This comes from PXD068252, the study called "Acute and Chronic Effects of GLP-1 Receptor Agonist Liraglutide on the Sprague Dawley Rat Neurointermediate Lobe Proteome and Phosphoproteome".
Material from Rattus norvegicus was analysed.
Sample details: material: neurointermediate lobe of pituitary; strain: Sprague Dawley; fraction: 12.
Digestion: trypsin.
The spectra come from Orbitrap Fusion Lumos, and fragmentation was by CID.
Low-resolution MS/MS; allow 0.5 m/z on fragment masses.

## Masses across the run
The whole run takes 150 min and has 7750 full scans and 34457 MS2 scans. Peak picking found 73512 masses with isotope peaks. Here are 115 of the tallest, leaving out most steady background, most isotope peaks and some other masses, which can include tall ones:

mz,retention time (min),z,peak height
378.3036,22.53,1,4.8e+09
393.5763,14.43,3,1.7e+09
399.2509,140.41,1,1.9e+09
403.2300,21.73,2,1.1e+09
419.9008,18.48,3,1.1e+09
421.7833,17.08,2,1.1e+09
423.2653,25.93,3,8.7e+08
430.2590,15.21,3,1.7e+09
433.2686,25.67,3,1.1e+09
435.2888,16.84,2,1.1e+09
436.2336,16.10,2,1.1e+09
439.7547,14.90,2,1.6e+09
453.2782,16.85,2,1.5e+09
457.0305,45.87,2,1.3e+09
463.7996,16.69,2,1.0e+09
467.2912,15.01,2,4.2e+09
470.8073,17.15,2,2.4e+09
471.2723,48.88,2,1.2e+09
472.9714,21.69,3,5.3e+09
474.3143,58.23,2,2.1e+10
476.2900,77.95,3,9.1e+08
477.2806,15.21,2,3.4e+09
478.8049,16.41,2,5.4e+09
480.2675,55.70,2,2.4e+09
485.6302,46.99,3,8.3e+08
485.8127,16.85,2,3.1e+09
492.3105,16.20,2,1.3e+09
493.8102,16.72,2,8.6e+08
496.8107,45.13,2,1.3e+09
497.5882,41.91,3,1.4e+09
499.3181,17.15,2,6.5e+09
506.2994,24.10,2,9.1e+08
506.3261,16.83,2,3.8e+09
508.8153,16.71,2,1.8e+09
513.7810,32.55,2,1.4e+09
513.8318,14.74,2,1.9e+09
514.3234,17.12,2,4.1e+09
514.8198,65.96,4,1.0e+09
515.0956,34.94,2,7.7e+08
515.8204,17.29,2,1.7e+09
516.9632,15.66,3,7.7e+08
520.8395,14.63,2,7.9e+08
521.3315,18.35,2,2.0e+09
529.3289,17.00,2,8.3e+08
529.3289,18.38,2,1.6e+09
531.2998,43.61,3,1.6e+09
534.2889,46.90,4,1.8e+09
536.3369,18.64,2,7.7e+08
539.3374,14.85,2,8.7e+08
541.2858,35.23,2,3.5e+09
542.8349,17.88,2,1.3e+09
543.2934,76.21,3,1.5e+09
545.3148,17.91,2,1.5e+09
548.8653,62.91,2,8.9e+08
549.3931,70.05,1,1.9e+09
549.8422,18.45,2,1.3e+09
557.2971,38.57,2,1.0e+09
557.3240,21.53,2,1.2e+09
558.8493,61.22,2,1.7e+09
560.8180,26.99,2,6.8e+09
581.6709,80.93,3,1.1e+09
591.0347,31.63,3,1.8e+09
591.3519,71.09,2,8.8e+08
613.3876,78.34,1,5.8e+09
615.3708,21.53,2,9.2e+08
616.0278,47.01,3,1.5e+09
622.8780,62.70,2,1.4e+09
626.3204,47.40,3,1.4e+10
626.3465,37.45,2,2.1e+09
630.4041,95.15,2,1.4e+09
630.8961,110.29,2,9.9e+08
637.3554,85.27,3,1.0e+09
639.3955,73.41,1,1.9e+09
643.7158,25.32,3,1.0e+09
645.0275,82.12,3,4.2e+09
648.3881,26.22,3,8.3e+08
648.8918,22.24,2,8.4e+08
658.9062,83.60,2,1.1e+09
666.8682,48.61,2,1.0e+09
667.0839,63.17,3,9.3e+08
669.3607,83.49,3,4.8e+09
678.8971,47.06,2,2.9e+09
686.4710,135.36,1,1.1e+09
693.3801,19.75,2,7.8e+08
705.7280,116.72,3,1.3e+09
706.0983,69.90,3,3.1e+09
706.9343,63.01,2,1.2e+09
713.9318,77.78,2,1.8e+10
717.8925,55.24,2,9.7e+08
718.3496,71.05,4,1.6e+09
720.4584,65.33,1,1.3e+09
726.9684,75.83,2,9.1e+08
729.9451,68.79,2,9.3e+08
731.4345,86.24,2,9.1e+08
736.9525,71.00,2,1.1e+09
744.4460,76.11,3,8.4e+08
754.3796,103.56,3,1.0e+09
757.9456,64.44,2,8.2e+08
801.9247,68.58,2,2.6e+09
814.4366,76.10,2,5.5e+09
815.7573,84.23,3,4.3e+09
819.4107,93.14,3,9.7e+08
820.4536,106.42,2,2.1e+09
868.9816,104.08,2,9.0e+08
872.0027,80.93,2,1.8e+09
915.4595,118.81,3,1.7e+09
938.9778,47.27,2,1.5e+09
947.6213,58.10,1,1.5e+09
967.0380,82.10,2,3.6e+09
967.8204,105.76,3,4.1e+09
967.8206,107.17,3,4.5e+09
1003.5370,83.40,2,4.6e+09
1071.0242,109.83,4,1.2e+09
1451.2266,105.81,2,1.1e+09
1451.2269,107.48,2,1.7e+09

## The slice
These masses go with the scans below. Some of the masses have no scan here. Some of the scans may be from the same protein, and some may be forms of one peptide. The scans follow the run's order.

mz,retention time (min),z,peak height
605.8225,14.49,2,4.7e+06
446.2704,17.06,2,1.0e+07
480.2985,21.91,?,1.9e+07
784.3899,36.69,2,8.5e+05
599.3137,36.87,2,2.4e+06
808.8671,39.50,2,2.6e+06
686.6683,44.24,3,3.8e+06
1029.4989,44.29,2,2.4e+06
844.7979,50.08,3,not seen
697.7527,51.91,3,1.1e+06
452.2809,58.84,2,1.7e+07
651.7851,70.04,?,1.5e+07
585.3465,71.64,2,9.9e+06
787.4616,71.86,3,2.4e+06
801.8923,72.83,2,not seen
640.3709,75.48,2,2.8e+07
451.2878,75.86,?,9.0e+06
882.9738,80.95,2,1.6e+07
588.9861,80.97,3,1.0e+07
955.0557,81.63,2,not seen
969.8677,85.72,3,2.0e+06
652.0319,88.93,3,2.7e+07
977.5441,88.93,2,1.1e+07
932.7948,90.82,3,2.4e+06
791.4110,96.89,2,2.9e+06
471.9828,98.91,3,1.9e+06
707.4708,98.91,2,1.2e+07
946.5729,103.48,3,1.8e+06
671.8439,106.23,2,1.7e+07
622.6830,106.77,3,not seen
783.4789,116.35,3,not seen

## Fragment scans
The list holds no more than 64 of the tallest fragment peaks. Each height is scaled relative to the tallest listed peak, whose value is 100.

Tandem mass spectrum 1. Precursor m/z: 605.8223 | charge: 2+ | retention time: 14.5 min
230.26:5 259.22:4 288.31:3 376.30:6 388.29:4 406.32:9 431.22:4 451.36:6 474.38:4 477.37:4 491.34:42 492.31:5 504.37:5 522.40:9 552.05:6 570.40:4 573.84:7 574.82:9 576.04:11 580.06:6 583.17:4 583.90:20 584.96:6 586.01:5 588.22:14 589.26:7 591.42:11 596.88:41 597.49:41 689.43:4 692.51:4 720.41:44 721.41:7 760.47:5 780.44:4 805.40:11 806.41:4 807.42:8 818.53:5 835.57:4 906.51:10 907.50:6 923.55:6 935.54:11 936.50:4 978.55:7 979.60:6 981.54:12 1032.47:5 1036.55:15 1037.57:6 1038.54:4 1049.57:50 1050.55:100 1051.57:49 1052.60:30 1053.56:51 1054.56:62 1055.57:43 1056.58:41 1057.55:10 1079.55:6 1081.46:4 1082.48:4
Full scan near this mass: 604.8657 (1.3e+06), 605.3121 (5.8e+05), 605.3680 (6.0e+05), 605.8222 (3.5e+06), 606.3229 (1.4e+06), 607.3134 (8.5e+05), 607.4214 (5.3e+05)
Annotated peaks:
720.41 b4
491.34 y4
596.88 precursor-H2O 2+
1036.55 b7
591.42 b3
935.54 b6
805.40 y7
406.32 b1
807.42 b5
721.41 b4 isotope
1037.57 b7 isotope
492.31 y4 isotope
806.41 y7 isotope
936.50 b6 isotope
477.37 b2
259.22 y2-NH3
474.38 y4-NH3
First choice: [+304.2071]-TANESQTR
Est. probability: 0.99

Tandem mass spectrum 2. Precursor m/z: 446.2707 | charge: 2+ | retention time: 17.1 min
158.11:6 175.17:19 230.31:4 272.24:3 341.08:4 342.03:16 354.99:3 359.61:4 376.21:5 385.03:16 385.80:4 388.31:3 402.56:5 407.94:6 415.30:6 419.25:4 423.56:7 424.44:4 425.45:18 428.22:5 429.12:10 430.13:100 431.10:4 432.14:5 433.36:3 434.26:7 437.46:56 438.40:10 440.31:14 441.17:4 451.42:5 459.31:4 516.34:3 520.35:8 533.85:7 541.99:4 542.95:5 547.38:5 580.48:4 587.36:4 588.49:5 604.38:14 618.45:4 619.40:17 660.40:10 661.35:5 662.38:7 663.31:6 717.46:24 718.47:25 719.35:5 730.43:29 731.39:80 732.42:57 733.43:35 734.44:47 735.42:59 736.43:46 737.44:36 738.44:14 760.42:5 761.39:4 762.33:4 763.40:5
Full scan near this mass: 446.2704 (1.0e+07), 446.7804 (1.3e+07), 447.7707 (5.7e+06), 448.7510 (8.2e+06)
Annotated peaks: -
First choice: no confident match

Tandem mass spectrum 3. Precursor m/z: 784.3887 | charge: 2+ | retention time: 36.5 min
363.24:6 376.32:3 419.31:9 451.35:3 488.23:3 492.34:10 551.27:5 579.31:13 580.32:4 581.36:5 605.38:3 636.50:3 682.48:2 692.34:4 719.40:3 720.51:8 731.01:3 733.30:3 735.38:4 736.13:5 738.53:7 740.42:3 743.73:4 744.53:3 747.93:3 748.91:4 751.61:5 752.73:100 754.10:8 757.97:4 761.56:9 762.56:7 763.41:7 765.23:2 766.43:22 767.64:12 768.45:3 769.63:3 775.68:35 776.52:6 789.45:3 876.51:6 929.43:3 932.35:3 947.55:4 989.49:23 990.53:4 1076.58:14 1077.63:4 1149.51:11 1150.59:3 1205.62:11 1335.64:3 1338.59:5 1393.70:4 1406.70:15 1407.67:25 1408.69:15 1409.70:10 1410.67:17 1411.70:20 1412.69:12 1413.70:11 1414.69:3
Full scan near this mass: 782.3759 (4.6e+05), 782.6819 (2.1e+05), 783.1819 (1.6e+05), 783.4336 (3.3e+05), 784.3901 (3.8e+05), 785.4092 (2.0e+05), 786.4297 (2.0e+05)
Annotated peaks:
775.68 precursor-H2O 2+
989.49 y9
1076.58 b7
579.31 b2
1205.62 b8
1149.51 y10
492.34 y4
761.56 a4
419.31 b1
363.24 y3
876.51 b5
551.27 a2
1077.63 b7 isotope
580.32 b2 isotope
990.53 y9 isotope
947.55 b6
1393.70 b10
692.34 y6
789.45 b4
929.43 b6-H2O
1150.59 y10 isotope
First choice: [+304.2071]-NC[+57.0215]PLSAEESTR
Est. probability: 0.99

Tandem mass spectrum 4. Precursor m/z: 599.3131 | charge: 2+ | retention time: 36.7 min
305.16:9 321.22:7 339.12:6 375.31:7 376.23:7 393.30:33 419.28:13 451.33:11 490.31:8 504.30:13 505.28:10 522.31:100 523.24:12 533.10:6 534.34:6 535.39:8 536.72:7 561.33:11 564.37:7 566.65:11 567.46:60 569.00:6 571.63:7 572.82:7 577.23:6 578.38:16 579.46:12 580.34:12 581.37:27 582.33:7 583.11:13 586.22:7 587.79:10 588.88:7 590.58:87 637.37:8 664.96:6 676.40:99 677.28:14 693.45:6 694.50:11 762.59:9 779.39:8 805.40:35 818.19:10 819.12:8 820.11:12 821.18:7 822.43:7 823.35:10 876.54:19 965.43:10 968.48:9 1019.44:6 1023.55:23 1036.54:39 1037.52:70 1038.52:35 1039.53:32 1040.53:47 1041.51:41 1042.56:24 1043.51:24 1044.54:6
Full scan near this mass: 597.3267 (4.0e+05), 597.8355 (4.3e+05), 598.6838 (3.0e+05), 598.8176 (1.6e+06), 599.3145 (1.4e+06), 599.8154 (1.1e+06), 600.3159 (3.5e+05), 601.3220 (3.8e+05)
Annotated peaks:
522.31 y4
676.40 b4
590.58 precursor-H2O 2+
805.40 b5
393.30 y3
1023.55 b7
876.54 b6
677.28 b4 isotope
419.28 b1
504.30 y4-H2O
523.24 y4 isotope
561.33 b3
305.16 y2-NH3
637.37 y5
779.39 y7
490.31 b2
376.23 y3-NH3
375.31 y3-H2O
First choice: [+304.2071]-NAADEAFR
Est. probability: 0.99

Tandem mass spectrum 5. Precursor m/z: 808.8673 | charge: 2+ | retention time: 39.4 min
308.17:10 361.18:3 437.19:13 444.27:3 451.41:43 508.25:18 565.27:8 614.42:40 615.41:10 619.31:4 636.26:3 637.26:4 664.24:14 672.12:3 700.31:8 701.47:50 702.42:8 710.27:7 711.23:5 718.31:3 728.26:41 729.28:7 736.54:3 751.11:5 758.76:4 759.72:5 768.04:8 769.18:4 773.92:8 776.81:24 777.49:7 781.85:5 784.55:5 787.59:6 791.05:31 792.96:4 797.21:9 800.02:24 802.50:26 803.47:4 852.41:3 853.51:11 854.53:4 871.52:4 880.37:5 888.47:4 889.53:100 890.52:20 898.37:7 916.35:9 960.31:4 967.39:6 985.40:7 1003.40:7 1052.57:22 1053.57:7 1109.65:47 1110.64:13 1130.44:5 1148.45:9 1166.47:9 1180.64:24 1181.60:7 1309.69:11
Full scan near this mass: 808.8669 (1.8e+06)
Annotated peaks:
889.53 y5
701.47 y3
1109.65 y7
451.41 y1
728.26 b6
614.42 y2
802.50 y4
800.02 precursor-H2O 2+
1180.64 y8
1052.57 y6
890.52 y5 isotope
508.25 b4
437.19 b3
1110.64 y7 isotope
1309.69 y9
308.17 b2
615.41 y2 isotope
1166.47 b10
797.21 b7-H2O
916.35 b8
1148.45 b10-H2O
702.42 y3 isotope
700.31 a6
565.27 b5
710.27 b6-H2O
1003.40 b9
729.28 b6 isotope
898.37 b8-H2O
1181.60 y8 isotope
985.40 b9-H2O
1053.57 y6 isotope
784.55 y4-H2O
871.52 y5-H2O
803.47 y4 isotope
First choice: M[+15.9949]C[+57.0215]EAGYSTSYK[+304.2071]
Est. probability: 0.99

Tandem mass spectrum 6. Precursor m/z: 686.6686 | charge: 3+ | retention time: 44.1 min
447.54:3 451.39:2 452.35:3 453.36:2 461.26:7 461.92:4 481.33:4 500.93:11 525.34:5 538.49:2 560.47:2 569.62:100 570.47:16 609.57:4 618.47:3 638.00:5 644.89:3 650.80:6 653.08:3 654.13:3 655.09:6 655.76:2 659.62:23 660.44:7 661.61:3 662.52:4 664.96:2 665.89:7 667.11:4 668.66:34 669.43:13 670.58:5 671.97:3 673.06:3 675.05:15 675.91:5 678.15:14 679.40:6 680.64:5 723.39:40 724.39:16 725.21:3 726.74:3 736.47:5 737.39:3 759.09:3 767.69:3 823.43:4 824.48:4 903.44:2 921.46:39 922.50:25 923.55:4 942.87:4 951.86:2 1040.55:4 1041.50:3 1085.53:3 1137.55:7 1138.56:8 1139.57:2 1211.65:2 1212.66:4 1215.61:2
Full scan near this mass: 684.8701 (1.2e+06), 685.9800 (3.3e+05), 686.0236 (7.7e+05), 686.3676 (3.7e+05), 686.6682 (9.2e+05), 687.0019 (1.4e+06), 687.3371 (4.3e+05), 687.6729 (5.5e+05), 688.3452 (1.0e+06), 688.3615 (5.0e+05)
Annotated peaks:
569.62 y12 2+
723.39 b4
921.46 b6
668.66 y14 2+
922.50 b6 isotope
659.62 y14-H2O 2+
724.39 b4 isotope
1137.55 y12
679.40 y7
525.34 y5
736.47 y8
823.43 y9
1040.55 y11
903.44 b6-H2O
First choice: [+304.2071]-SDSEPTPGC[+57.0215]SGPGPGPVR
Est. probability: 0.90

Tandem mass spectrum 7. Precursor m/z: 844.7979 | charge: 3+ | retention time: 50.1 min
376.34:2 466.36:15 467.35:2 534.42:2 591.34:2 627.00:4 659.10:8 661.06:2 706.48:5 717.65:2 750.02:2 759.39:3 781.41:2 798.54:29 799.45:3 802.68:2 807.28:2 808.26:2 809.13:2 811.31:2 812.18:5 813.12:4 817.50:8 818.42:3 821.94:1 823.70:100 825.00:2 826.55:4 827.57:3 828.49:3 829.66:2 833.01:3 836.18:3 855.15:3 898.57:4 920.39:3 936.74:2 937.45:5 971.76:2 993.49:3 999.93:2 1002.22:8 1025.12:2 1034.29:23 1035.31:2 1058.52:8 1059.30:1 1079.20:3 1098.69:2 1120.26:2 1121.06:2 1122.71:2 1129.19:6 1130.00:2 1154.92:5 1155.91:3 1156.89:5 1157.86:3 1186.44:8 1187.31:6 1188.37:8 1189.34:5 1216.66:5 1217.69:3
Annotated peaks:
1034.29 b16 2+
466.36 y4
659.10 y9 2+
1216.66 b11
898.57 y5
1079.20 y19 2+
1217.69 b11 isotope
591.34 b4
467.35 y4 isotope
376.34 b1
First choice: [+304.2071]-AGTGPASPSADAM[+15.9949]TVK[+304.2071]PPPR
Est. probability: 0.90

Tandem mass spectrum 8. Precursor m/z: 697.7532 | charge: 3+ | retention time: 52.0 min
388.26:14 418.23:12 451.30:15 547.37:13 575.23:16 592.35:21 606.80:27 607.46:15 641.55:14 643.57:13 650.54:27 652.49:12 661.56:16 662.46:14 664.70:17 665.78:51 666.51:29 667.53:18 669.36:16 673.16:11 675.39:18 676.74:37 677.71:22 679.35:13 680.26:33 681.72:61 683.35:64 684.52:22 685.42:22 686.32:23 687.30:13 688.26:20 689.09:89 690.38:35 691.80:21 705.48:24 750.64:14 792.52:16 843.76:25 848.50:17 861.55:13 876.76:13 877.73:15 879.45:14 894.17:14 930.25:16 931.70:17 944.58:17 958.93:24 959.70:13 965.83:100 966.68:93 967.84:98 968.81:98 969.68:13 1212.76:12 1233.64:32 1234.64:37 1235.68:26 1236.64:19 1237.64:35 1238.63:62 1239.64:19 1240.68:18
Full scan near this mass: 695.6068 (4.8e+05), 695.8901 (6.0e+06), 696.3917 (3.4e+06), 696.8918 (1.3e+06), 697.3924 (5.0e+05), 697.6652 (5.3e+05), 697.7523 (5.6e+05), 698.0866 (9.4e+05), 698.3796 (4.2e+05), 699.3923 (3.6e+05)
Annotated peaks:
683.35 y7
650.54 y10 2+
606.80 y9 2+
843.76 y14 2+
705.48 b4
958.93 b14 2+
684.52 y7 isotope
691.80 precursor-H2O 3+
592.35 b3
792.52 b5
879.45 b6
750.64 y12 2+
861.55 b6-H2O
418.23 y4
1212.76 y9
First choice: [+304.2071]-TSVISSPK[+304.2071]PPATAAR
Est. probability: 0.99

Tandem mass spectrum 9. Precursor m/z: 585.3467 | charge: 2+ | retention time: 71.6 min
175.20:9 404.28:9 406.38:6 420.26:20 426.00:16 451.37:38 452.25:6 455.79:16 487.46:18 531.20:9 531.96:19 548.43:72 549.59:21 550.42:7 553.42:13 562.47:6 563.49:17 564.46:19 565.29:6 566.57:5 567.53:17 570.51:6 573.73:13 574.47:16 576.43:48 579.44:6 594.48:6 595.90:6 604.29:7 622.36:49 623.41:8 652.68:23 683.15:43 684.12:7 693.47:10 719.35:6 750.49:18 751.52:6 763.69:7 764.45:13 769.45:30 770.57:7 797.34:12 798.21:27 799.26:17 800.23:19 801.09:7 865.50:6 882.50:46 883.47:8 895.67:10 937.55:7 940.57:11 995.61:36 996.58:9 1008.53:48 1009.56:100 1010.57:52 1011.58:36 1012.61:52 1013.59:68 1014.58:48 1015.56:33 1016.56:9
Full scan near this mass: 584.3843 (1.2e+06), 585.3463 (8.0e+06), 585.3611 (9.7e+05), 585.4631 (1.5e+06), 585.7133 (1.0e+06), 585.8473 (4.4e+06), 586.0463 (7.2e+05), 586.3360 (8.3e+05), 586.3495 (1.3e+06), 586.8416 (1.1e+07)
Annotated peaks:
548.43 y4
622.36 b3
576.43 precursor-H2O 2+
882.50 b5
995.61 b6
769.45 b4
549.59 y4 isotope
764.45 y6
996.58 b6 isotope
175.20 y1
883.47 b5 isotope
623.41 b3 isotope
604.29 b3-H2O
770.57 b4 isotope
406.38 b1
865.50 b5-NH3
594.48 a3
First choice: [+304.2071]-TSEFLLR
Est. probability: 0.90

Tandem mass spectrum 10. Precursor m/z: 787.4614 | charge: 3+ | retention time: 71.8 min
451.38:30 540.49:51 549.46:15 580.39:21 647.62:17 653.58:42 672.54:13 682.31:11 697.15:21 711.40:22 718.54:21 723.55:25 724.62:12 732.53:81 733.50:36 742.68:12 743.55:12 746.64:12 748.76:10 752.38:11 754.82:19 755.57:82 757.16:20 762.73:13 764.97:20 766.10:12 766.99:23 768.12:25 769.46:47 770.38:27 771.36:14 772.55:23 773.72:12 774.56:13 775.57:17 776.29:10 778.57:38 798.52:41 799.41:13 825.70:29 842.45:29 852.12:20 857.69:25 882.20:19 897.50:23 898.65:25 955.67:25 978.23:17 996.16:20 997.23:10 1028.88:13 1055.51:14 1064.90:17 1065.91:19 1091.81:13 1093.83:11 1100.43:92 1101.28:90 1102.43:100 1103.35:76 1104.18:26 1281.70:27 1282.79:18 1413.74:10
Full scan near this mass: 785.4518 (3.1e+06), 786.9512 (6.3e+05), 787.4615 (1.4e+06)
Annotated peaks:
732.53 b8 2+
540.49 b4 2+
653.58 b6 2+
798.52 y4
451.38 y1
825.70 b10 2+
1281.70 y9
857.69 y10 2+
955.67 b12 2+
723.55 b8-H2O 2+
897.50 y5
711.40 y3
580.39 y2
697.15 b7 2+
882.20 b11-H2O 2+
1282.79 y9 isotope
647.62 b3
978.23 y12 2+
1055.51 y7
799.41 y4 isotope
First choice: [+304.2071]-TLQK[+304.2071]PESAVSMEK[+304.2071]
Est. probability: 0.99

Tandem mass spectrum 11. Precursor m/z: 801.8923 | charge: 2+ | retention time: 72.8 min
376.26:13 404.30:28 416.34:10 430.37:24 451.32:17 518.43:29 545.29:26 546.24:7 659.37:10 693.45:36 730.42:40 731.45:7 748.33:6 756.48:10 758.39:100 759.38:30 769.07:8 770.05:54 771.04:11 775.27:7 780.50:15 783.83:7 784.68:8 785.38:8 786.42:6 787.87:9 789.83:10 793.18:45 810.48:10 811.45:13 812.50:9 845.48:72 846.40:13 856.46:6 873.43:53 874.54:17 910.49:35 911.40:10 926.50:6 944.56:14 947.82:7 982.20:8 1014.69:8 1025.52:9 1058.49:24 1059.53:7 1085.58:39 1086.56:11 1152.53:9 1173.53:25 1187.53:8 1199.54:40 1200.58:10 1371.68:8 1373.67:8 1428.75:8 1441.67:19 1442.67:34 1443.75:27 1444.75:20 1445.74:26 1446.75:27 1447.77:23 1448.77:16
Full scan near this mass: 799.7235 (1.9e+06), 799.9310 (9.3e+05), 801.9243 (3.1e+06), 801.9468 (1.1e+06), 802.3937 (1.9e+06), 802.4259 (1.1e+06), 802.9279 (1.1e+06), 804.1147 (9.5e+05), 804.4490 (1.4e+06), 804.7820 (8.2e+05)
Annotated peaks:
793.18 precursor-H2O 2+
730.42 y7-NH3
693.45 b3
910.49 y8
545.29 y5
1173.53 b7
430.37 y4
1058.49 b6
911.40 y8 isotope
1025.52 y9
1428.75 b10
731.45 y7-NH3 isotope
1059.53 b6 isotope
546.24 y5 isotope
856.46 b4
926.50 b5-NH3
First choice: [+304.2071]-C[+57.0215]LDYSDDALAR
Est. probability: 0.99

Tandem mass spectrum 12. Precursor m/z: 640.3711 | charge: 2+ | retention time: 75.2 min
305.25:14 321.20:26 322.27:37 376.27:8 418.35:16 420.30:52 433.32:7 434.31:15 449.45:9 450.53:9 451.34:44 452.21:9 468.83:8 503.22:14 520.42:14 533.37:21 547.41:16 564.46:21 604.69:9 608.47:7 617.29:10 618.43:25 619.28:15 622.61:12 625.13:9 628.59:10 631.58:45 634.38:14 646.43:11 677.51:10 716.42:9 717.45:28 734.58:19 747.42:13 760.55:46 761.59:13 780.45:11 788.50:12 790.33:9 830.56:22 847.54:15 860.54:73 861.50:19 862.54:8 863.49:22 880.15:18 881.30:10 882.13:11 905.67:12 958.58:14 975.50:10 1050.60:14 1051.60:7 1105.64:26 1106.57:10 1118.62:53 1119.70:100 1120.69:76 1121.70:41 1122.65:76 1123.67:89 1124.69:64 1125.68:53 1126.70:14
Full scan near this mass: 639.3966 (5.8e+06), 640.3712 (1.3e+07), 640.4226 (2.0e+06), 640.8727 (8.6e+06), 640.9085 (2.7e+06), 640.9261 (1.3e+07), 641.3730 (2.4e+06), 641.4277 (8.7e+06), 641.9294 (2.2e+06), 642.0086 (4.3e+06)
Annotated peaks:
860.54 y7
420.30 b1
760.55 b4
631.58 precursor-H2O 2+
322.27 y2
1105.64 b7
618.43 a3
533.37 b2
861.50 y7 isotope
305.25 y2-NH3
958.58 b6
634.38 y5
520.42 y4
747.42 y6
761.59 b4 isotope
646.43 b3
1106.57 b7 isotope
First choice: [+304.2071]-DIINPTFR
Est. probability: 0.99

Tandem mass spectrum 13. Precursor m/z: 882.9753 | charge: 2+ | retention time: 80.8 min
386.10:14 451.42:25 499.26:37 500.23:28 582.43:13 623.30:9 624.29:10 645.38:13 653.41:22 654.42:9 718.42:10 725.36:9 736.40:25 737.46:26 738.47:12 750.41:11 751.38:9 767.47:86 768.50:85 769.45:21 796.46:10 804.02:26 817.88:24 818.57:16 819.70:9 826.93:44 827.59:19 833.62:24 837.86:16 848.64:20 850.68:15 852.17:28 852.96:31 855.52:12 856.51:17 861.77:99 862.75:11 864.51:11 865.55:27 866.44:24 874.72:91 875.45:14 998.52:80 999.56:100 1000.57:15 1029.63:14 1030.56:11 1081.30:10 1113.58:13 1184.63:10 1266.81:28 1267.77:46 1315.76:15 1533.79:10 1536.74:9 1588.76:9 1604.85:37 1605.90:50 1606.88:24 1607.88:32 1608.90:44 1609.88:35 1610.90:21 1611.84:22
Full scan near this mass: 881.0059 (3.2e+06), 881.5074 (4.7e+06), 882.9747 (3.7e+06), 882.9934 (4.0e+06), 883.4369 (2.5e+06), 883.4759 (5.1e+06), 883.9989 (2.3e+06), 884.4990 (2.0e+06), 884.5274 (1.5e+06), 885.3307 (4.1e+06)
Annotated peaks:
767.47 y4
998.52 b7
865.55 b6-H2O or y5-NH3
451.42 y1
736.40 b5
653.41 y3
1029.63 y6
582.43 y2
1030.56 y6 isotope
750.41 y4-NH3
718.42 b5-H2O
623.30 b4
654.42 y3 isotope
First choice: [+304.2071]-SSGSLFN[+0.9840]NAMK[+304.2071]
Est. probability: 0.98

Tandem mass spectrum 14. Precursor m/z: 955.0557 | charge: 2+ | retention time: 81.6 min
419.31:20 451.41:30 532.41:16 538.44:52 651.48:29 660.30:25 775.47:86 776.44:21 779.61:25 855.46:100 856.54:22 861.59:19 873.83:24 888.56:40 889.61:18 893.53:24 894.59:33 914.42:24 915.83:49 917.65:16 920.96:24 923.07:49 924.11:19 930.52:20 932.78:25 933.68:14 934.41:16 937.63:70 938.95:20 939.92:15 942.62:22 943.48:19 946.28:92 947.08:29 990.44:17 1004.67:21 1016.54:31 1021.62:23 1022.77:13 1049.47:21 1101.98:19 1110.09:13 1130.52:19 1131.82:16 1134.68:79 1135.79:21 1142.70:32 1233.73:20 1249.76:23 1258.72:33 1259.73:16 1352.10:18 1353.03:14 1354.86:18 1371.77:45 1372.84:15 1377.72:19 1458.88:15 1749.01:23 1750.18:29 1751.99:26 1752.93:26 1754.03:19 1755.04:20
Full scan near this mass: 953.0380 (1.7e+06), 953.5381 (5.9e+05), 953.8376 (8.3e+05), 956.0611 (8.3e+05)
Annotated peaks:
946.28 precursor-H2O 2+
775.47 b4
1134.68 y7
538.44 y2
1371.77 b9
888.56 b5
1258.72 b8
1016.54 b6
451.41 y1
651.48 y3
779.61 y4
660.30 b3
893.53 y5
1249.76 y8
1021.62 y6
776.44 b4 isotope
1135.79 y7 isotope
419.31 b1
1130.52 b7
1377.72 y9
1354.86 b9-NH3
889.61 b5 isotope
532.41 b2
1259.73 b8 isotope
1372.84 b9 isotope
1458.88 b10
1022.77 y6 isotope
First choice: [+304.2071]-NIQDIQNQISK[+304.2071]
Est. probability: 0.99

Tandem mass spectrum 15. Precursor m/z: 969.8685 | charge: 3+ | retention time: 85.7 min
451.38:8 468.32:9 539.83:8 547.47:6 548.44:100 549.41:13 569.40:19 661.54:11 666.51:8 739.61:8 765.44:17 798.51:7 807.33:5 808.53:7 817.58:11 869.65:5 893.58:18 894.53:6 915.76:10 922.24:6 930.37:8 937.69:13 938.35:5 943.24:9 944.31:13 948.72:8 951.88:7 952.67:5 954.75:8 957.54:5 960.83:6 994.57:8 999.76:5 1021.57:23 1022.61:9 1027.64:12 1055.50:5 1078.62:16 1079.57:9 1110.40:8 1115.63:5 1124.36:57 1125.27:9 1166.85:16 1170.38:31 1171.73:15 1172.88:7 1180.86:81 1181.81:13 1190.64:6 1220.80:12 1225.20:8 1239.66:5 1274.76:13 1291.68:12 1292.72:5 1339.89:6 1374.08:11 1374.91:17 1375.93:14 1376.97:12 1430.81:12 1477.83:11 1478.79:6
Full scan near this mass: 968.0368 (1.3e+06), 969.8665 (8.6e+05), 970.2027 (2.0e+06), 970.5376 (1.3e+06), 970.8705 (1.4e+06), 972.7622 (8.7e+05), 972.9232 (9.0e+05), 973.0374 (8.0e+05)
Annotated peaks:
548.44 y2
1180.86 b20 2+
1124.36 b19 2+
1170.38 y20 2+
1021.57 b6
569.40 b2
893.58 b5
765.44 b4
1078.62 b7
1171.73 b20-H2O 2+
1274.76 b9
944.31 y16 2+
549.41 y2 isotope
1430.81 b11
1291.68 y9
1027.64 y7
817.58 y13 2+
1477.83 y11
661.54 y3
915.76 y15 2+
468.32 b1
1022.61 b6 isotope
1079.57 b7 isotope
739.61 y11 2+
451.38 y1
666.51 b3
798.51 y4
1478.79 y11 isotope
1190.64 y8
894.53 b5 isotope
1055.50 b18 2+
1292.72 y9 isotope
First choice: [+304.2071]-YTPVQQGPVGVSVTYGGDHIPK[+304.2071]
Est. probability: 0.99

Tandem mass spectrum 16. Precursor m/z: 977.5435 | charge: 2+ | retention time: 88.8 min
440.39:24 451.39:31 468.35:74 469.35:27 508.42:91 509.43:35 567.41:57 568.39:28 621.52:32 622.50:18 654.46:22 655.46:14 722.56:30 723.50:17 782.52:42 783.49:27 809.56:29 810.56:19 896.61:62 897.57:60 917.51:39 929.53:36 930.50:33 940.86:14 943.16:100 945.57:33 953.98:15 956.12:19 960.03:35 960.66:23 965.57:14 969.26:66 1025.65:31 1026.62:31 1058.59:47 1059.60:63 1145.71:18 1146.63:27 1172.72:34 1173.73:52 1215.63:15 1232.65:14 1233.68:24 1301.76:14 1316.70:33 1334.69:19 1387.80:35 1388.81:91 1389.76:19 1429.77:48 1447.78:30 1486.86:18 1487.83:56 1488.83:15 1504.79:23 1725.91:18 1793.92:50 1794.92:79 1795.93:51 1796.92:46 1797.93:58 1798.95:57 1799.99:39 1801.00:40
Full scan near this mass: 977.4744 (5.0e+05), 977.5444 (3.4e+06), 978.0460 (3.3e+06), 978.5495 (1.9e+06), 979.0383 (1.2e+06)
Annotated peaks:
508.42 y2
468.35 b1
896.61 y6
567.41 b2
1058.59 b6
782.52 b4
929.53 b5
1387.80 y10
509.43 y2 isotope
1172.72 y8
1316.70 b9-NH3
621.52 y3
451.39 y1
1025.65 y7
722.56 y4
809.56 y5
568.39 b2 isotope
783.49 b4 isotope
469.35 b1 isotope
440.39 a1
654.46 b3
810.56 y5 isotope
1145.71 b7
1486.86 y11
723.50 y4 isotope
1215.63 b8-NH3
1232.65 b8
First choice: [+304.2071]-YVSQFESSTLGK[+304.2071]
Est. probability: 0.99

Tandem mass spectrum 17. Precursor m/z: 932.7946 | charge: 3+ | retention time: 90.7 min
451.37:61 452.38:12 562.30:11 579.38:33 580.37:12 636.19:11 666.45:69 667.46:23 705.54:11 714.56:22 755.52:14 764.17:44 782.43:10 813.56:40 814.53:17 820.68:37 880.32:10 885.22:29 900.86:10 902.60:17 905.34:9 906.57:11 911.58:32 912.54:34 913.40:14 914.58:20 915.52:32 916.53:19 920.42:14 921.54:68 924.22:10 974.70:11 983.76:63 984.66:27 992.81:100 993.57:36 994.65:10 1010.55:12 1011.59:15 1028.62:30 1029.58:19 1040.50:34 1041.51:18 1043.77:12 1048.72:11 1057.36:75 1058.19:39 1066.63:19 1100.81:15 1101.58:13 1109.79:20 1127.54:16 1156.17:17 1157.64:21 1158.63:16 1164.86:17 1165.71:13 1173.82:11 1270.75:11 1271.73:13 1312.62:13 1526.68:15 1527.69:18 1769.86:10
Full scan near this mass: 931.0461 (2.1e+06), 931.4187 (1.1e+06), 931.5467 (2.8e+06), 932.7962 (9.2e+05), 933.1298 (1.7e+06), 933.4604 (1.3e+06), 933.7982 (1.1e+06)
Annotated peaks:
992.81 b16 2+
1057.36 b17-H2O 2+
666.45 y3
983.76 b16-H2O 2+
451.37 y1
764.17 b12 2+
813.56 y4
820.68 b13 2+
1040.50 b7
579.38 y2
911.58 b6
1028.62 y6
885.22 b14 2+
667.46 y3 isotope
714.56 b11 2+
1157.64 y7
914.58 y5
1109.79 b18 2+
1029.58 y6 isotope
1041.51 b7 isotope
814.53 y4 isotope
1158.63 y7 isotope
1127.54 b8
1526.68 b12
1011.59 y6-NH3
1312.62 b10
1010.55 y6-H2O
580.37 y2 isotope
452.38 y1 isotope
1270.75 y8
1173.82 b19 2+
705.54 b11-H2O 2+
636.19 y8 2+
562.30 y2-NH3
782.43 b5
First choice: [+304.2071]-SDSSTEESGQDVLENTFSQK[+304.2071]
Est. probability: 0.99

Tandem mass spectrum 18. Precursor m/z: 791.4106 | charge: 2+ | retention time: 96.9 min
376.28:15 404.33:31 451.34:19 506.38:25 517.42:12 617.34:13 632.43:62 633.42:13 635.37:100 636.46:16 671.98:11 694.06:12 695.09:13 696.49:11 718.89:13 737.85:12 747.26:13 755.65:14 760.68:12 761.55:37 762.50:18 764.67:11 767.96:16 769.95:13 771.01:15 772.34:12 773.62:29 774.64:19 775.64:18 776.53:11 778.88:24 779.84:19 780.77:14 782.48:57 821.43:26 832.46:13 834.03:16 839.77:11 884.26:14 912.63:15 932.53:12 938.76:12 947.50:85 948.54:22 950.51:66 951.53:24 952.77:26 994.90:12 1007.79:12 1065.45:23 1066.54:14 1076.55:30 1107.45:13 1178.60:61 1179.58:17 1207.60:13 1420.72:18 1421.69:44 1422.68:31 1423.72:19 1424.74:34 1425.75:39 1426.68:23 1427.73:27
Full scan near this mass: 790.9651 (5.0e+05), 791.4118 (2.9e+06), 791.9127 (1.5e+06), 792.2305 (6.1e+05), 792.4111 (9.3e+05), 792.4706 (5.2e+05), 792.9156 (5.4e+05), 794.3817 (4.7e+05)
Annotated peaks:
635.37 y5
947.50 b6
950.51 y8
632.43 b3
1178.60 y10
782.48 precursor-H2O 2+
761.55 b4
404.33 b1
1076.55 b7
821.43 y7
506.38 y4
951.53 y8 isotope
1065.45 y9
948.54 b6 isotope
762.50 b4 isotope
1179.58 y10 isotope
636.46 y5 isotope
376.28 a1
1066.54 y9 isotope
617.34 y5-H2O
633.42 b3 isotope
832.46 b5
1207.60 b8
517.42 b2
First choice: [+304.2071]-VLDEADEMLSR
Est. probability: 0.99

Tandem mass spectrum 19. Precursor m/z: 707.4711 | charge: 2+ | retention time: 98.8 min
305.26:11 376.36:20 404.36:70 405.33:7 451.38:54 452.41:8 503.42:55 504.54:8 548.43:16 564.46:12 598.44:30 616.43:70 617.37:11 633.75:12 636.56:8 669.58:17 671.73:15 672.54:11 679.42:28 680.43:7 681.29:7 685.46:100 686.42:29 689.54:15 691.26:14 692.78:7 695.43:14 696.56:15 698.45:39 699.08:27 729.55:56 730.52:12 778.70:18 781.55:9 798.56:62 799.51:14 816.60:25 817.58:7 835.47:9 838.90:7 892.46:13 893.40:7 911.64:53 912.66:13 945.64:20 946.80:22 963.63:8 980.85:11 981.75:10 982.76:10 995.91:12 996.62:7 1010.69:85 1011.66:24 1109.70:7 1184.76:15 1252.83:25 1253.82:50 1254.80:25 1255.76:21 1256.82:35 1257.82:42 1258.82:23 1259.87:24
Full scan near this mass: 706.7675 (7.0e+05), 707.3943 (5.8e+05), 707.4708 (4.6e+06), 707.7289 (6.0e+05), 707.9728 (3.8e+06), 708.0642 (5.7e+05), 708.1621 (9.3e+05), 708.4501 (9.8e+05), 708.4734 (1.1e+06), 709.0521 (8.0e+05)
Annotated peaks:
685.46 y3
1010.69 y6
404.36 b1
616.43 b3
798.56 y4
729.55 b4
503.42 b2
451.38 y1
911.64 y5
698.45 precursor-H2O 2+
598.44 y2 or b3-H2O
686.42 y3 isotope
816.60 b5
1011.66 y6 isotope
376.36 a1
945.64 b6-H2O
799.51 y4 isotope
912.66 y5 isotope
730.52 b4 isotope
617.37 b3 isotope
781.55 y4-NH3
452.41 y1 isotope
504.54 b2 isotope
963.63 b6
405.33 b1 isotope
817.58 b5 isotope
First choice: [+304.2071]-VVLISFK[+304.2071]
Est. probability: 0.99

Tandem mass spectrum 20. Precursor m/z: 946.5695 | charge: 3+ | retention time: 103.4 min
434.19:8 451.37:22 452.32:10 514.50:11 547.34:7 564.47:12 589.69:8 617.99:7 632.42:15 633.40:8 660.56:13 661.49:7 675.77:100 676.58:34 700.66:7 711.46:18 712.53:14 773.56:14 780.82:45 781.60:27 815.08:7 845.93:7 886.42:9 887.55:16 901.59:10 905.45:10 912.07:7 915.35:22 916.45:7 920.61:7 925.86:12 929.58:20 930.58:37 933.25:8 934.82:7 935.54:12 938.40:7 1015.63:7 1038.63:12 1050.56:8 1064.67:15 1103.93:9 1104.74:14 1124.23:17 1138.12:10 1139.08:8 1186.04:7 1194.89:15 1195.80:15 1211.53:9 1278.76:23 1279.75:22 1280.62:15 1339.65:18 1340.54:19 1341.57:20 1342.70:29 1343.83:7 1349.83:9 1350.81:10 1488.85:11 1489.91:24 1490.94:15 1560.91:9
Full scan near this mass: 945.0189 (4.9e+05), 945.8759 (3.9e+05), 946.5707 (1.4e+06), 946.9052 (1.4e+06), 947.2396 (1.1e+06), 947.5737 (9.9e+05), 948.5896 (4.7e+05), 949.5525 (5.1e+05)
Annotated peaks:
675.77 b7 2+
780.82 b9 2+
1278.76 y8
1279.75 y8 isotope
451.37 y1
711.46 y3
632.42 b3
564.47 y2
1488.85 y10
1138.12 b15 2+
1103.93 y14 2+
1349.83 b7
886.42 b11 2+
633.40 b3 isotope
1050.56 y6-NH3
589.69 b5 2+
434.19 y1-NH3
617.99 b6 2+
920.61 y5-H2O
547.34 y2-NH3
938.40 y5
First choice: [+304.2071]-LVDIK[+304.2071]GDPIPNEQVFIK[+304.2071]
Est. probability: 0.99

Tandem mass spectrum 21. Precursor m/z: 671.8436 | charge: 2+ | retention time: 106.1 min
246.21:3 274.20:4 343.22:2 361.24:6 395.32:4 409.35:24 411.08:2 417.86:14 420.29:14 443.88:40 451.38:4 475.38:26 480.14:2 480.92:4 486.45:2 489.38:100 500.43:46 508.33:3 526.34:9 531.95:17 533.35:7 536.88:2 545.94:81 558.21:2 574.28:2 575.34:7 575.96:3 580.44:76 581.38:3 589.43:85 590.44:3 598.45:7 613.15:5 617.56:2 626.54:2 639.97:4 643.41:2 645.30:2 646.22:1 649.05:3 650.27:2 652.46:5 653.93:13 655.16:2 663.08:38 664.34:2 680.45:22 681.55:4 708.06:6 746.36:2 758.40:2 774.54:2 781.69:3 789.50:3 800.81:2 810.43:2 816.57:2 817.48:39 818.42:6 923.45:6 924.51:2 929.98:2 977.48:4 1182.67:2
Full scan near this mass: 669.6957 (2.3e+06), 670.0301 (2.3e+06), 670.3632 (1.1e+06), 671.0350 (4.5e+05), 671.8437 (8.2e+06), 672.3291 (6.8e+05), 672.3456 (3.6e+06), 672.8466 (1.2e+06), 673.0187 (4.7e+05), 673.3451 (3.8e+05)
Annotated peaks:
489.38 b5 2+
589.43 b7 2+
545.94 b6 2+
817.48 b4
663.08 precursor-H2O 2+
409.35 b4 2+
680.45 b3
420.29 b1
526.34 y4
533.35 b2
923.45 y7
818.42 b4 isotope
652.46 a3
681.55 b3 isotope
977.48 b5
789.50 a4
508.33 y4-H2O
810.43 y6
924.51 y7 isotope
645.30 y5-H2O
First choice: [+304.2071]-DLFHC[+57.0215]LSF
Est. probability: 0.99

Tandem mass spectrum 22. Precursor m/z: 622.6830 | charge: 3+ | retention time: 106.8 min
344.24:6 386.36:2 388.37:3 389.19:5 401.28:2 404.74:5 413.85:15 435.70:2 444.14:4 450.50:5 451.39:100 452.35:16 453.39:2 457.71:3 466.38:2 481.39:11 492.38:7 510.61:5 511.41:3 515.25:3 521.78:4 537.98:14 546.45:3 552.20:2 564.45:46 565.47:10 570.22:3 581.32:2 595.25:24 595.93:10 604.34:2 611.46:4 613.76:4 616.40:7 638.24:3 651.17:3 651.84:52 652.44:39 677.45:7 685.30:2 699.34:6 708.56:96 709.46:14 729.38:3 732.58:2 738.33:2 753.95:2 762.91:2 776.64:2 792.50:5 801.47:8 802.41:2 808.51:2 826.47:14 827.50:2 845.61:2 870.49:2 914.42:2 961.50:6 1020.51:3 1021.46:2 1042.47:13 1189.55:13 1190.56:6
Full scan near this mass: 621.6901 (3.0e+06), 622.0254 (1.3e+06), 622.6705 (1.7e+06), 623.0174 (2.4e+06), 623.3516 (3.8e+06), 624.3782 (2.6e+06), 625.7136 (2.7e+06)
Annotated peaks:
451.39 y1
708.56 b9 2+
651.84 b8 2+
564.45 y2
595.25 b7 2+
537.98 b6 2+
1189.55 b7
481.39 b5 2+
565.47 y2 isotope
801.47 b4
677.45 y3
1190.56 b7 isotope
961.50 b5
792.50 y4
546.45 y2-H2O
581.32 b2
802.41 b4 isotope
First choice: [+304.2071]-FEGYC[+57.0215]IDLLK[+304.2071]
Est. probability: 0.90
Alternatives: [+304.2071]-FEGYC[+57.0215]LDLLK[+304.2071] (0.10)
Leucine and isoleucine cannot be told apart here.

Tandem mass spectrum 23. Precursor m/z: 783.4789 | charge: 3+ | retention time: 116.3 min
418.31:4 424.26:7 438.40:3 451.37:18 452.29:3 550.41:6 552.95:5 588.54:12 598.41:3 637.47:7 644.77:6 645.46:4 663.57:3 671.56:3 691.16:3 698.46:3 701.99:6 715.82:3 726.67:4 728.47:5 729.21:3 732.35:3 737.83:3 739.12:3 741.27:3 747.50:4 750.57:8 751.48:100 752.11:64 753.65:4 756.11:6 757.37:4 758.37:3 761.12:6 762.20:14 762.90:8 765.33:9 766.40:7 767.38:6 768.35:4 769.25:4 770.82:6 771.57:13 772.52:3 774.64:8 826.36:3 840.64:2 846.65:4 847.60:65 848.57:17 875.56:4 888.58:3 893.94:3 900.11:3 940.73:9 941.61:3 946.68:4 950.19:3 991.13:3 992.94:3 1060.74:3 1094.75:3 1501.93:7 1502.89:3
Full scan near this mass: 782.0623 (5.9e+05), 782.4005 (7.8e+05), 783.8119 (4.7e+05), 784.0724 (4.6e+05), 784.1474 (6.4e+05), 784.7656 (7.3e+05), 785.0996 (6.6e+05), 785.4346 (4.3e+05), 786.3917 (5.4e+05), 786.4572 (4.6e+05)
Annotated peaks:
751.48 b11 2+
847.60 y5
451.37 y1
848.57 y5 isotope
588.54 b8 2+
940.73 b15-H2O 2+
750.57 y4
1501.93 b11
637.47 y3
550.41 y2
701.99 b10 2+
418.31 b1
946.68 y6
1060.74 y7
1502.89 b11 isotope
452.29 y1 isotope
900.11 b14 2+
First choice: [+304.2071]-LPQGLQYALNVPISVK[+304.2071]
Est. probability: 0.99

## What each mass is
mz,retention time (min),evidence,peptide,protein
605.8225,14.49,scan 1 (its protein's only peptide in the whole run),[+304.2071]-TANESQTR,Il18 (rests on one peptide)
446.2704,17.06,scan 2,unknown,-
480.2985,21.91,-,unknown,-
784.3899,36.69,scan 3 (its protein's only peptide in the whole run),[+304.2071]-NC[+57.0215]PLSAEESTR,Itgbl1 (rests on one peptide)
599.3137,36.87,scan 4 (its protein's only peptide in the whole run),[+304.2071]-NAADEAFR,Gpam (rests on one peptide)
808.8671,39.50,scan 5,M[+15.9949]C[+57.0215]EAGYSTSYK[+304.2071],Ctsb
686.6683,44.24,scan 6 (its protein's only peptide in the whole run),[+304.2071]-SDSEPTPGC[+57.0215]SGPGPGPVR,Tsen15 (rests on one peptide)
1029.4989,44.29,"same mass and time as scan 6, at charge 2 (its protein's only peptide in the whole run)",[+304.2071]-SDSEPTPGC[+57.0215]SGPGPGPVR,Tsen15 (rests on one peptide)
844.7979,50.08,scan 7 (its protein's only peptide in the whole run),[+304.2071]-AGTGPASPSADAM[+15.9949]TVK[+304.2071]PPPR,Cntn2 (rests on one peptide)
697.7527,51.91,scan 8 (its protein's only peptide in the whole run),[+304.2071]-TSVISSPK[+304.2071]PPATAAR,Morc2 (rests on one peptide)
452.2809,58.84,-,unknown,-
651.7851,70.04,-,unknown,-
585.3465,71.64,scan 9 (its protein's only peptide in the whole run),[+304.2071]-TSEFLLR,Capn6 (rests on one peptide)
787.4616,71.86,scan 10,[+304.2071]-TLQK[+304.2071]PESAVSMEK[+304.2071],Syne2
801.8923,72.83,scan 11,[+304.2071]-C[+57.0215]LDYSDDALAR,Ctbs
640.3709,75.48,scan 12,[+304.2071]-DIINPTFR,Ctbs
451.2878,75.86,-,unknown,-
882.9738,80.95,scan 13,[+304.2071]-SSGSLFN[+0.9840]NAMK[+304.2071],Mug1 (or a close relative)
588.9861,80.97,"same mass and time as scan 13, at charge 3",[+304.2071]-SSGSLFN[+0.9840]NAMK[+304.2071],Mug1 (or a close relative)
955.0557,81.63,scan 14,[+304.2071]-NIQDIQNQISK[+304.2071],Syne2
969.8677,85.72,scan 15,[+304.2071]-YTPVQQGPVGVSVTYGGDHIPK[+304.2071],Flna
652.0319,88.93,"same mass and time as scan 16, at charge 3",[+304.2071]-YVSQFESSTLGK[+304.2071],Apoa1
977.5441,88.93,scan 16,[+304.2071]-YVSQFESSTLGK[+304.2071],Apoa1
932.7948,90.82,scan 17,[+304.2071]-SDSSTEESGQDVLENTFSQK[+304.2071],Golgb1
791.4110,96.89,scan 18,[+304.2071]-VLDEADEMLSR,Eif4a2
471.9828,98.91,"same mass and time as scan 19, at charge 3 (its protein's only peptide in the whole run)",[+304.2071]-VVLISFK[+304.2071],Cptp (rests on one peptide)
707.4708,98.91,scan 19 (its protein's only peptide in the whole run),[+304.2071]-VVLISFK[+304.2071],Cptp (rests on one peptide)
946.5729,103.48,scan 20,[+304.2071]-LVDIK[+304.2071]GDPIPNEQVFIK[+304.2071],Mug1 (or a close relative)
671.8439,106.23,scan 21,[+304.2071]-DLFHC[+57.0215]LSF,Mug1
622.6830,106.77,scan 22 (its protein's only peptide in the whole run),[+304.2071]-FEGYC[+57.0215]IDLLK[+304.2071],Grik3 (rests on one peptide)
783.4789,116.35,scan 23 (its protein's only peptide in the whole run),[+304.2071]-LPQGLQYALNVPISVK[+304.2071],Znf148 (rests on one peptide)

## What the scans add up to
- Scans 10 and 14: 2 peptides of Nesprin-2 (Syne2, A0A5P8DHK3). These scans cover residues 1447-1457 and 5192-5204 of its 6876 residues.
- Scans 11 and 12: 2 peptides of Di-N-acetylchitobiase (Ctbs, Q01460). These scans cover residues 97-104 and 343-353 of its 367 residues.
- Scans 13, 20 and 21: 3 peptides of Murinoglobulin-1 (Mug1, Q03626). These scans cover residues 82-89, 369-385 and 1095-1105 of its 1487 residues. 2 of the peptides could also come from a close relative.